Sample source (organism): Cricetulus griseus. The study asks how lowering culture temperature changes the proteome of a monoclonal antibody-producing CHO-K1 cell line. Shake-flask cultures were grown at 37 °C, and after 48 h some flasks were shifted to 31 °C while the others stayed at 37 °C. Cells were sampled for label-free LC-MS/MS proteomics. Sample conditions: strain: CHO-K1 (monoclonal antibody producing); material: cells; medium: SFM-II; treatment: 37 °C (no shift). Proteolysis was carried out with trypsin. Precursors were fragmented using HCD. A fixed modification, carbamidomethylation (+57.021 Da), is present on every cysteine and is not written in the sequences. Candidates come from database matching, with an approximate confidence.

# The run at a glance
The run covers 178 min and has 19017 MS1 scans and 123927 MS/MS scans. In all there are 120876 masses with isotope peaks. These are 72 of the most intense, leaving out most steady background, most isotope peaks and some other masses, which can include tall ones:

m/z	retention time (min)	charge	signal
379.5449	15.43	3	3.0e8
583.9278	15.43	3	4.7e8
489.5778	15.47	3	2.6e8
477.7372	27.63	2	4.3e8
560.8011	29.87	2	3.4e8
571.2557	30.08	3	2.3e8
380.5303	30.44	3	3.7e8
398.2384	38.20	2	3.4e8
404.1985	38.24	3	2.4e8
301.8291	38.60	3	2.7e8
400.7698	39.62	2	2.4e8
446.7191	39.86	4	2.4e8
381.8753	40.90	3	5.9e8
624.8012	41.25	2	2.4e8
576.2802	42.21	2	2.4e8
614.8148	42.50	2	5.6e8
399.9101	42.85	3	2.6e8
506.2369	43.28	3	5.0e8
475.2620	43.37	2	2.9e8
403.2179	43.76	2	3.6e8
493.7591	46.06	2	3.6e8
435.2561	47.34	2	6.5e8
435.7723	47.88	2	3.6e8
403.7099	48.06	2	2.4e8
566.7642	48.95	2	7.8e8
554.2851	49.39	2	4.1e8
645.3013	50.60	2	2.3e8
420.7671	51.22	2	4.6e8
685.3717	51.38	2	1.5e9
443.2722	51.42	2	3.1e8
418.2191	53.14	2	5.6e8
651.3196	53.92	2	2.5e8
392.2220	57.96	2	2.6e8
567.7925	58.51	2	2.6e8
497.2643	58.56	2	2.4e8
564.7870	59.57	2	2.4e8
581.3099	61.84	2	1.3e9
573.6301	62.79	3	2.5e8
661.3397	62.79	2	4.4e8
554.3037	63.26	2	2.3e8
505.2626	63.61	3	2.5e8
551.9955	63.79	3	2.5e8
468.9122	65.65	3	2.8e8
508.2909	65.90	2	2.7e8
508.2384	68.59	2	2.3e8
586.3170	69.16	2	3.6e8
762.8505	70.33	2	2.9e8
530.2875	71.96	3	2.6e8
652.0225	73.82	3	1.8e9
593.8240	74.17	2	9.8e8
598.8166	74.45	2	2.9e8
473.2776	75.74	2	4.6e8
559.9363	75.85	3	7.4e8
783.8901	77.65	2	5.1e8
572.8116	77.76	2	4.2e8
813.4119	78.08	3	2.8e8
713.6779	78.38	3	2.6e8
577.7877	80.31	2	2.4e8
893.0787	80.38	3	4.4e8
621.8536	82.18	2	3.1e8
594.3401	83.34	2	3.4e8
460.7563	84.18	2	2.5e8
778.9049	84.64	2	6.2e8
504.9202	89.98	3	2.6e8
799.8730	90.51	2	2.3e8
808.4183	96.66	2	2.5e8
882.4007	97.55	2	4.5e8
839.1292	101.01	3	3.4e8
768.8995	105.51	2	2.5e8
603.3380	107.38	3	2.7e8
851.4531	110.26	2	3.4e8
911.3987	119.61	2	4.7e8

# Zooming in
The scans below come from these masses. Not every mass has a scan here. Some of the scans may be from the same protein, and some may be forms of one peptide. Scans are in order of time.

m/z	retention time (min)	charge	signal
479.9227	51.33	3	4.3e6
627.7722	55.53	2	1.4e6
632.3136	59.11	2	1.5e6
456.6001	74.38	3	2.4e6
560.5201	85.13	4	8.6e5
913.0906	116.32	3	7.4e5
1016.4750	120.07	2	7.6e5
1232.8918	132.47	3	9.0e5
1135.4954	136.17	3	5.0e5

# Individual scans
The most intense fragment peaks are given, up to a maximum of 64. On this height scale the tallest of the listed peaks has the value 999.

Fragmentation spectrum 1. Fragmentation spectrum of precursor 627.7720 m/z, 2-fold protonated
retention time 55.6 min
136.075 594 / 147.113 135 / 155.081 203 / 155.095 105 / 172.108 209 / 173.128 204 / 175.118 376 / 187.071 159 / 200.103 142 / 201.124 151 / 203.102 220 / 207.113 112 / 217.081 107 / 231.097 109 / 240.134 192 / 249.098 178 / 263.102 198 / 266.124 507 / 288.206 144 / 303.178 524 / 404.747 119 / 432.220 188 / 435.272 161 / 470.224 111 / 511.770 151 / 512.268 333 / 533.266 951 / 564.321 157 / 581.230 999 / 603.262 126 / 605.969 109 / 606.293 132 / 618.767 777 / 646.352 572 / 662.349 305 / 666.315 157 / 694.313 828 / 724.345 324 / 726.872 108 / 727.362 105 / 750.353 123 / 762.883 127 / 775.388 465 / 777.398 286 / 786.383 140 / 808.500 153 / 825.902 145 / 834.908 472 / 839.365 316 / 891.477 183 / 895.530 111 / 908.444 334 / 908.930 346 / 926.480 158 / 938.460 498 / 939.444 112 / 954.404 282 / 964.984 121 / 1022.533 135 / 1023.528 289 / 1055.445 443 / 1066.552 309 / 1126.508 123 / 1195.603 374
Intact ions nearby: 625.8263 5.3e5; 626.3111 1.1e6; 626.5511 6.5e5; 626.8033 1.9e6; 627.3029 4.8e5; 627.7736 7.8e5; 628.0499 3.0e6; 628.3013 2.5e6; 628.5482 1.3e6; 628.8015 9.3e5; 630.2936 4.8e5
Explained peaks: 172.108 = a2+, 175.118 = y1+, 200.103 = b2+, 288.206 = y2+, 435.272 = y3+, 564.321 = y4+, 618.767 = parent-H2O++, 724.345 = y5+, 839.365 = y6+, 954.404 = y7+, 1055.445 = y8+
Candidates:
#1 QATDDCEFLR, probability 99%
Source protein: Huntingtin-interacting protein 1 (I79_007259, G3HA18)
Apparently also in the isolation window: HQEGEIFDTEKEKYEITEQR (4+), giving 266.124 = b2+, 303.178 = y2+, 432.220 = y3+, 533.266 = y4+, 581.230 = b5+, 646.352 = y5+, 694.313 = b6+, 938.460 = y7+, 1066.552 = y8+, 1195.603 = y9+

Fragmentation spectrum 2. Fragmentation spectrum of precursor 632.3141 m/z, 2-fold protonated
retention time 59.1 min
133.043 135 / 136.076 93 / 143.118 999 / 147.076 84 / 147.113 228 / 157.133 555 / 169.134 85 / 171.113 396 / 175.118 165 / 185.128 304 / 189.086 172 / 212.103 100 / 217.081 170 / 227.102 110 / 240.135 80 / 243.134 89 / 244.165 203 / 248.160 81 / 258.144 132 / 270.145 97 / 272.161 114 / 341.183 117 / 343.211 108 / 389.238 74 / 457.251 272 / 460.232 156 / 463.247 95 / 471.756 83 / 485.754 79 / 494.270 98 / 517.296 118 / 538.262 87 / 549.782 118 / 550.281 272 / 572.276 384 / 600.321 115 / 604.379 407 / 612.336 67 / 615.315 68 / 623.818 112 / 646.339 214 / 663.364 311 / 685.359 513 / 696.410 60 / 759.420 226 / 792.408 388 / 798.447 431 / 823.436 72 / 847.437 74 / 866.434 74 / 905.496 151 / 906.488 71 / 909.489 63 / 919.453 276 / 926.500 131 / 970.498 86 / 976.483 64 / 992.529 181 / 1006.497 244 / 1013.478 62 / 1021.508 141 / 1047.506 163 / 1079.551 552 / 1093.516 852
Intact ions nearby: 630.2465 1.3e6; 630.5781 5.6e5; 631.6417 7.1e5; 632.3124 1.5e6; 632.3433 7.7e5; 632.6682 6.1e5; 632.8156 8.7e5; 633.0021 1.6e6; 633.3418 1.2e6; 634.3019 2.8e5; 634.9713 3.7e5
Explained peaks: 133.043 = immonium C(cam), 143.118 = a2+, 147.113 = y1+, 171.113 = b2+, 240.135 = b3-H2O+, 258.144 = b3+, 389.238 = y3+, 460.232 = y7++, 517.296 = y4+, 538.262 = y9-H2O++, 646.339 = y5+, 759.420 = y6+, 919.453 = y7+, 1093.516 = y9+
Candidates:
#1 AVSSCLEQLEK, probability 99%
Source protein: Huntingtin-interacting protein 1 (I79_007259, G3HA18)
Apparently also in the isolation window: ALSSLELSSGATK (2+), giving 185.128 = b2+, 248.160 = y2+, 272.161 = b3+, 463.247 = y5+, 550.281 = y6+, 663.364 = y7+, 792.408 = y8+, 905.496 = y9+, 992.529 = y10+, 1079.551 = y11+

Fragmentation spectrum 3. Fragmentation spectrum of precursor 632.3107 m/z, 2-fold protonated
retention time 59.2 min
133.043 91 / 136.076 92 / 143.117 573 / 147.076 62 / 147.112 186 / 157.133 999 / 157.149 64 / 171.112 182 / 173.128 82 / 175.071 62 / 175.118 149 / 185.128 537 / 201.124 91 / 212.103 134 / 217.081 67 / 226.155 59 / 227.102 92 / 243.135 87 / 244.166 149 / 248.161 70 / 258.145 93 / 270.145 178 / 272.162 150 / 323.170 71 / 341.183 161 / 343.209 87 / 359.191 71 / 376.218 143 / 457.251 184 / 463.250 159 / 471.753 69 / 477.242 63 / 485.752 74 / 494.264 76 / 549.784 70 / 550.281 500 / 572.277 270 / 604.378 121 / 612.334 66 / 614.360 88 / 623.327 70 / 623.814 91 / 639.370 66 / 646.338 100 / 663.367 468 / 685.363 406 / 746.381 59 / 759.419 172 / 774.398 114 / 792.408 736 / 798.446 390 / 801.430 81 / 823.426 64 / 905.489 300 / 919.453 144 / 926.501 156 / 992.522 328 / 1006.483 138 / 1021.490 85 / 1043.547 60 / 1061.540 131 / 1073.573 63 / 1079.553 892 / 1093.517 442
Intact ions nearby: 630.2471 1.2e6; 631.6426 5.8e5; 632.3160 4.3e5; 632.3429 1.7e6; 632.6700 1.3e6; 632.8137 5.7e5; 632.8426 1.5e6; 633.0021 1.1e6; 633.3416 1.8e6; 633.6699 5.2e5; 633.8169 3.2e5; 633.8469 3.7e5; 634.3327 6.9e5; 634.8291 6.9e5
Same precursor as scan 2 and at about the same time. Recurring here: that scan's b2+, b3+, y1+, y5+, y6+, y7+ and y9+.
Explained peaks: 133.043 = immonium C(cam), 143.117 = a2+, 147.112 = y1+, 171.112 = b2+, 258.145 = b3+, 646.338 = y5+, 759.419 = y6+, 919.453 = y7+, 1006.483 = y8+, 1093.517 = y9+
Candidates:
#1 AVSSCLEQLEK, probability 90%
Source protein: Huntingtin-interacting protein 1 (I79_007259, G3HA18)
Apparently also in the isolation window: ALSSLELSSGATK (2+), giving 185.128 = b2+, 248.161 = y2+, 272.162 = b3+, 359.191 = b4+, 376.218 = y4+, 463.250 = y5+, 550.281 = y6+, 663.367 = y7+, 792.408 = y8+, 801.430 = b8+, 905.489 = y9+, 992.522 = y10+, 1079.553 = y11+

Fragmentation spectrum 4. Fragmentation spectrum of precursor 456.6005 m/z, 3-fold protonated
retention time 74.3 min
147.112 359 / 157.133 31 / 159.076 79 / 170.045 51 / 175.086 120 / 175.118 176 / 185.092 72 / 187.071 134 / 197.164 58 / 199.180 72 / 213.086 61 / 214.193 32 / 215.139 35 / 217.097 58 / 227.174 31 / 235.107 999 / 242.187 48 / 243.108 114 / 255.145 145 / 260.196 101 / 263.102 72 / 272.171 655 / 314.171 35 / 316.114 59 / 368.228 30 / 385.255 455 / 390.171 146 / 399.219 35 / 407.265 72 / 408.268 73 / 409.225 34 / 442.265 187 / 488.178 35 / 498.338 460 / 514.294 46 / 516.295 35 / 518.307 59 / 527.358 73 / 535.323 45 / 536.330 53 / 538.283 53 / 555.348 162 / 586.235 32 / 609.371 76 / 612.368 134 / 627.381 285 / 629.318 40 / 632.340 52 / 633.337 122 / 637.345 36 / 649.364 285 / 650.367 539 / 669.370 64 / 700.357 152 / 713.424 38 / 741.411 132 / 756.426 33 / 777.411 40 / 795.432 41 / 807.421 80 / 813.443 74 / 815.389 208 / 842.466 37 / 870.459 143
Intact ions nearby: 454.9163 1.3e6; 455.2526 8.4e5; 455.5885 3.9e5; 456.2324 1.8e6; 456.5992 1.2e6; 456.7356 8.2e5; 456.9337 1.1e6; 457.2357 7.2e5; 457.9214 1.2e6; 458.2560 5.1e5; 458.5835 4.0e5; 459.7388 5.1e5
Explained peaks: 175.118 = y1+, 214.193 = a2+, 242.187 = b2+, 255.145 = y2-NH3+, 272.171 = y2+, 314.171 = internal-IEA, 316.114 = internal-GEE, 368.228 = y3-NH3+, 385.255 = y3+, 442.265 = b4+, 498.338 = y4+, 555.348 = b5+, 609.371 = y5-H2O+, 612.368 = b6+, 627.381 = y5+, 741.411 = b7+, 756.426 = y6+, 795.432 = y7-H2O+, 813.443 = y7+, 870.459 = b8+
Candidates:
#1 KIEAIGEELLPR, probability 99%
Source protein: Huntingtin-interacting protein 1 (I79_007259, G3HA18)

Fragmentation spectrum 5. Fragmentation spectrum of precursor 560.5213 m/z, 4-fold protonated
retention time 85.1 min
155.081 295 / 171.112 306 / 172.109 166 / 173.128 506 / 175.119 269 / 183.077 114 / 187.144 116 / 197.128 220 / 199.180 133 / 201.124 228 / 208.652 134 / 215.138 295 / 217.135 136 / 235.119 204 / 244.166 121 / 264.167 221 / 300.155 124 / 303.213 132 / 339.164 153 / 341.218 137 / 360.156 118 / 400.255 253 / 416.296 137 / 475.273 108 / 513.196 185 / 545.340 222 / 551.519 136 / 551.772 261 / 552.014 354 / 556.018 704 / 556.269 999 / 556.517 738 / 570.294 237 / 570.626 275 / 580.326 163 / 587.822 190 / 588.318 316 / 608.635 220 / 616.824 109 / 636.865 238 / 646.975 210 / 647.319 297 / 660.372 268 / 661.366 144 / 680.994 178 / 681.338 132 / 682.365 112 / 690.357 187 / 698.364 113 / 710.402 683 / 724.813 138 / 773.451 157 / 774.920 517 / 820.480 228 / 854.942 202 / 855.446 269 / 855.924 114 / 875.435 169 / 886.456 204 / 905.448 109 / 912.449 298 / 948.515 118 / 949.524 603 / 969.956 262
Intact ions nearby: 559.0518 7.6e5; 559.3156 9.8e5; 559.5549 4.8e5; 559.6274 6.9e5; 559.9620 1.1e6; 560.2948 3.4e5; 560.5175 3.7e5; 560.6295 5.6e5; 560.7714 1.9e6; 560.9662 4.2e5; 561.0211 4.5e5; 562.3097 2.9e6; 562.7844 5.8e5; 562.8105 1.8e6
Explained peaks: 172.109 = a2+, 175.119 = y1+, 183.077 = b2-NH3+, 208.652 = y3++, 264.167 = y4-H2O++, 303.213 = y2+, 416.296 = y3+, 513.196 = b5-H2O+, 545.340 = y4+, 556.018 = parent-H2O++++, 556.269 = parent-NH3++++, 556.517 = parent-NH3++++ iso1, 570.294 = y13+++, 570.626 = y13+++ iso1, 580.326 = y9++, 608.635 = y14+++, 636.865 = y10++, 646.975 = y15+++, 660.372 = y5+, 710.402 = y11++, 724.813 = b12-H2O++, 773.451 = y6+, 774.920 = y12++, 854.942 = y13++, 855.446 = y13++ iso1, 912.449 = y14++, 969.956 = y15++
Candidates:
#1 QATDDCEFLRTELDELKR, probability 99%
Source protein: Huntingtin-interacting protein 1 (I79_007259, G3HA18)

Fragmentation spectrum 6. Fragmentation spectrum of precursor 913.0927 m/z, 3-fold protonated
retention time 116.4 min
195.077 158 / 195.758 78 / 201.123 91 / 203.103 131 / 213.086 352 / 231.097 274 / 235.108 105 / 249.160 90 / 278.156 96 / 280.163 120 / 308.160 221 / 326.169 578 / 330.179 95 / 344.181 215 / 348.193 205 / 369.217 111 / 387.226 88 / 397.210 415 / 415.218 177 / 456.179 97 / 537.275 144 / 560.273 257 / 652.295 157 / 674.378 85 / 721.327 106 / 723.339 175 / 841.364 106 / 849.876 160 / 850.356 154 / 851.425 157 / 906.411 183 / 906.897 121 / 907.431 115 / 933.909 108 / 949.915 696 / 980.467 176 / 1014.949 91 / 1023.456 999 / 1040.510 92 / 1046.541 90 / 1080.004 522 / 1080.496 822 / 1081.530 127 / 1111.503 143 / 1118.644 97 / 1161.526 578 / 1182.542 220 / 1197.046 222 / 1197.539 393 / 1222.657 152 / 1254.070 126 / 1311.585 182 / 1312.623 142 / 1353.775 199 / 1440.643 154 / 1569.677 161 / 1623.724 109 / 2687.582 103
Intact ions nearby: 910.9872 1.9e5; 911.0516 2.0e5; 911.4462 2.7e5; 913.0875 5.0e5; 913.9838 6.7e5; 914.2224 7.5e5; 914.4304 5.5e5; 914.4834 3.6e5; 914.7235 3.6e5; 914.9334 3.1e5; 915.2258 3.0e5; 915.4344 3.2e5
Explained peaks: 201.123 = internal-SL, 203.103 = a2+, 213.086 = b2-H2O+, 231.097 = b2+, 235.108 = internal-AY, 278.156 = y2+, 326.169 = b3-H2O+, 344.181 = b3+, 348.193 = internal-LAY, 387.226 = a4+, 397.210 = b4-H2O+, 415.218 = b4+, 537.275 = y5+, 560.273 = b5-H2O+, 652.295 = y6+, 723.339 = y7+, 841.364 = y15-NH3++, 849.876 = y15++, 851.425 = y8+, 906.411 = y16++, 949.915 = y17++, 980.467 = y9+, 1014.949 = y18-NH3++, 1023.456 = y18++, 1080.004 = y19++, 1080.496 = y19++ iso1, 1111.503 = y10+, 1161.526 = y20++, 1182.542 = y11+, 1197.046 = y21++, 1197.539 = y21++ iso1, 1311.585 = y12+, 1440.643 = y13+, 1569.677 = y14+
Candidates:
#1 ETLAYLFSLEEEEAMEKADSTAMK at M+1, probability 99%
Source protein: Huntingtin-interacting protein 1 (I79_007259, G3HA18)

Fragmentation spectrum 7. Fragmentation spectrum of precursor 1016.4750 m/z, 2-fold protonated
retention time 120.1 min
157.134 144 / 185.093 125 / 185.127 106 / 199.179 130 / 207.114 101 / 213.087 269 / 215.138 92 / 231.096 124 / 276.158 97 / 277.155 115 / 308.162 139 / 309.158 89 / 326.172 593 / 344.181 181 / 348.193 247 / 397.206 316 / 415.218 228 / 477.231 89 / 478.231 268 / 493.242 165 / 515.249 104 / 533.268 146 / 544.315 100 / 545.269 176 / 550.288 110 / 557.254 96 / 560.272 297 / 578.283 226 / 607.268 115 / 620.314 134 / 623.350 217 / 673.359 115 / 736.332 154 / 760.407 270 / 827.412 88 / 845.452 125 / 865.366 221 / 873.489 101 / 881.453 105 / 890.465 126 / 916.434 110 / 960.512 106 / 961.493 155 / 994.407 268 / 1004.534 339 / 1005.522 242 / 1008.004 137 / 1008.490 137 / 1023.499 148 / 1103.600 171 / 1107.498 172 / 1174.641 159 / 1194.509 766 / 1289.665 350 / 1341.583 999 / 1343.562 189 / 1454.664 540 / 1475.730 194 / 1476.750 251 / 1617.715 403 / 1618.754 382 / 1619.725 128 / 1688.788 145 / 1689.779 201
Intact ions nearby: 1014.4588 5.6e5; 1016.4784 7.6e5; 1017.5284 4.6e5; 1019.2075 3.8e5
Explained peaks: 157.134 = internal-LA-CO, 185.127 = internal-LA, 213.087 = b2-H2O+, 215.138 = internal-TL, 231.096 = b2+, 276.158 = y2+, 277.155 = internal-YL, 326.172 = b3-H2O+, 344.181 = b3+, 348.193 = internal-LAY, 397.206 = b4-H2O+, 415.218 = b4+, 477.231 = internal-FSLE, 478.231 = y4+, 550.288 = a5+, 560.272 = b5-H2O+, 578.283 = b5+, 607.268 = y5+, 673.359 = b6-H2O+, 736.332 = y6+, 865.366 = y7+, 994.407 = y8+, 1107.498 = y9+, 1194.509 = y10+, 1341.583 = y11+, 1454.664 = y12+, 1617.715 = y13+, 1688.788 = y14+, 1689.779 = y14+ iso1
Candidates:
#1 ETLAYLFSLEEEEAMEK, probability 99%
Source protein: Huntingtin-interacting protein 1 (I79_007259, G3HA18)

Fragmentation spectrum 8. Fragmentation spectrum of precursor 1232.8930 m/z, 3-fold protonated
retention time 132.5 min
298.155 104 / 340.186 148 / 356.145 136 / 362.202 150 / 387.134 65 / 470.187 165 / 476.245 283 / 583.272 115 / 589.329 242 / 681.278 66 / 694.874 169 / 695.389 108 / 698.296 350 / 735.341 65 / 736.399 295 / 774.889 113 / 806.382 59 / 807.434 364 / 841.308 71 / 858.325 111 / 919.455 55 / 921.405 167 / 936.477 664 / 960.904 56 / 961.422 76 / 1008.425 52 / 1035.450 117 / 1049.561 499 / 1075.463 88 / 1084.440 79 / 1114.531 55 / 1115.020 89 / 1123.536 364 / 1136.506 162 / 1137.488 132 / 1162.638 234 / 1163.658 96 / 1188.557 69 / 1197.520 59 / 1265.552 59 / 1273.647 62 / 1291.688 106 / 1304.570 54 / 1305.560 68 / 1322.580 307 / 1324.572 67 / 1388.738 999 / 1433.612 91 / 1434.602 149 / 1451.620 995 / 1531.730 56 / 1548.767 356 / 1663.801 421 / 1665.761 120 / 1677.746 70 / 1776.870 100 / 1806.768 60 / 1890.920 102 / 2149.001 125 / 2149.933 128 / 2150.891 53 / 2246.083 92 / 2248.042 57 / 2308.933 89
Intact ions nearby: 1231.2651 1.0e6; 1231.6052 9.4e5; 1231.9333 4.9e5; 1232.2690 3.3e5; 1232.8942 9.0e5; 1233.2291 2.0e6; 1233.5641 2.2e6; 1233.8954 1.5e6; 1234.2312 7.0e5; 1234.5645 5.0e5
Explained peaks: 298.155 = b2-NH3+, 340.186 = internal-PEL, 356.145 = internal-EPE, 362.202 = y3+, 387.134 = internal-CPE, 470.187 = internal-PEEN, 476.245 = y4+, 583.272 = internal-PEENL, 589.329 = y5+, 694.874 = y12++, 698.296 = internal-PEENLD, 735.341 = b6+, 736.399 = y6+, 774.889 = y13++, 806.382 = b7+, 807.434 = y7+, 919.455 = y8-NH3+, 921.405 = b8+, 936.477 = y8+, 960.904 = b16++, 1035.450 = b9+, 1049.561 = y9+, 1114.531 = y19-H2O++, 1115.020 = y19-NH3++, 1123.536 = y19++, 1136.506 = b10+, 1162.638 = y10+, 1291.688 = y11+, 1304.570 = b11-H2O+, 1305.560 = b11-NH3+, 1322.580 = b11+, 1324.572 = b22++, 1388.738 = y12+, 1433.612 = b12-H2O+, 1434.602 = b12-NH3+, 1451.620 = b12+, 1531.730 = y13-NH3+, 1548.767 = y13+, 1663.801 = y14+, 1776.870 = y15+, 1806.768 = b15+, 1890.920 = y16+, 2149.001 = y18+, 2308.933 = b19+
Candidates:
#1 WKGFTDADNTWEPEENLDCPELIEAFLNSQK, probability 99%
Source protein: Chromobox 3 (Cbx3, Q6E6J8)

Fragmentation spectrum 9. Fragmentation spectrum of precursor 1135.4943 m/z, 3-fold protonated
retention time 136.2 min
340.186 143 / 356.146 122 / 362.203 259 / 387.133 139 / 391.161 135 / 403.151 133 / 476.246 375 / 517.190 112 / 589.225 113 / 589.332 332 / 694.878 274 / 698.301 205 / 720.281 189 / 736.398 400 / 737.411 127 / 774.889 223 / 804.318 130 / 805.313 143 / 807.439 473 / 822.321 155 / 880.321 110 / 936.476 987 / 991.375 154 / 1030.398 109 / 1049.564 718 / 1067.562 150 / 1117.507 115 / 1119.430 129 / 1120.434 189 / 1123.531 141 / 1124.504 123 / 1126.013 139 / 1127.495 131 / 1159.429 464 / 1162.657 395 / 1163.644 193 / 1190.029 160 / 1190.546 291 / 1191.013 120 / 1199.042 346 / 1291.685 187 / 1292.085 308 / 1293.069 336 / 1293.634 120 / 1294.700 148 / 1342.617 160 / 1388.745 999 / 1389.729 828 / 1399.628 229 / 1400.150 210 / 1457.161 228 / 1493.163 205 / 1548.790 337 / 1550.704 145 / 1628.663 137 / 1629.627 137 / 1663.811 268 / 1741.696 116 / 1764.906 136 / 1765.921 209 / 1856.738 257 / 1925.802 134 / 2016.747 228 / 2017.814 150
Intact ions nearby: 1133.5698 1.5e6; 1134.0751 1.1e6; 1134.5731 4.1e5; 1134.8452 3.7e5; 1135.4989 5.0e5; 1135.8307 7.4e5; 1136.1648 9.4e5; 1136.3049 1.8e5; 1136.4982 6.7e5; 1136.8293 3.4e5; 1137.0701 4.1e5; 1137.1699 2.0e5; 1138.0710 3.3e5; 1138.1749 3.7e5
Against scan 8, this peptide measures about 292.20 Da lighter. Recurring here: that scan's y10+, y11+, y12+, y12++, y13+, y13++, y14+ and y19++. Shifted by that mass: that scan's b12+ to 1159.429 (b10+ here), b19+ to 2016.747 (b17+ here).
Explained peaks: 340.186 = internal-PEL, 356.146 = internal-PEE, 362.203 = y3+, 387.133 = internal-CPE, 476.246 = y4+, 589.225 = b6-H2O+, 589.332 = y5+, 694.878 = y12++, 698.301 = internal-PEENLD, 736.398 = y6+, 774.889 = y13++, 804.318 = b8-H2O+, 805.313 = b8-NH3+, 807.439 = y7+, 822.321 = b8+, 936.476 = y8+, 991.375 = b9-NH3+, 1049.564 = y9+, 1123.531 = y19++, 1159.429 = b10+, 1162.657 = y10+, 1190.029 = y20-H2O++, 1190.546 = y20-NH3++, 1199.042 = y20++, 1291.685 = y11+, 1292.085 = y21++, 1342.617 = y22++, 1388.745 = y12+, 1399.628 = y23++, 1457.161 = y24++, 1548.790 = y13+, 1663.811 = y14+, 1741.696 = b15+, 1856.738 = b16+, 2016.747 = b17+
Candidates:
#1 GFTDADNTWEPEENLDCPELIEAFLNSQK with a sodium ion in place of a proton (+21.982 Da); the site is not settled, probability 90%
Source protein: Chromobox 3 (Cbx3, Q6E6J8)

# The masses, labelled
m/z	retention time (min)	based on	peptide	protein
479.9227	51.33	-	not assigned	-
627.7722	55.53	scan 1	QATDDCEFLR	Huntingtin-interacting protein 1 (G3HA18)
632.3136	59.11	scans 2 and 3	AVSSCLEQLEK	Huntingtin-interacting protein 1 (G3HA18)
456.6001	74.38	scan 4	KIEAIGEELLPR	Huntingtin-interacting protein 1 (G3HA18)
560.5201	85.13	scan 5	QATDDCEFLRTELDELKR	Huntingtin-interacting protein 1 (G3HA18)
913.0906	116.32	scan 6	ETLAYLFSLEEEEAMEKADSTAMK at M+1	Huntingtin-interacting protein 1 (G3HA18)
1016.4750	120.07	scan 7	ETLAYLFSLEEEEAMEK	Huntingtin-interacting protein 1 (G3HA18)
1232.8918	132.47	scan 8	WKGFTDADNTWEPEENLDCPELIEAFLNSQK	Cbx3
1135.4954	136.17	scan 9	GFTDADNTWEPEENLDCPELIEAFLNSQK and a sodium ion in place of a proton (+21.982 Da), position not fixed by the fragments	Cbx3

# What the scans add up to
- Scans 1, 2, 3, 4, 5, 6 and 7: 6 peptides of Huntingtin-interacting protein 1 (I79_007259, G3HA18). These scans cover residues 469-486, 714-724, 782-805 and 810-821 of its 2050 residues.
- Scans 8 and 9: 2 peptides of Chromobox 3 (Cbx3, Q6E6J8). These scans cover residues 51-81 of its 183 residues.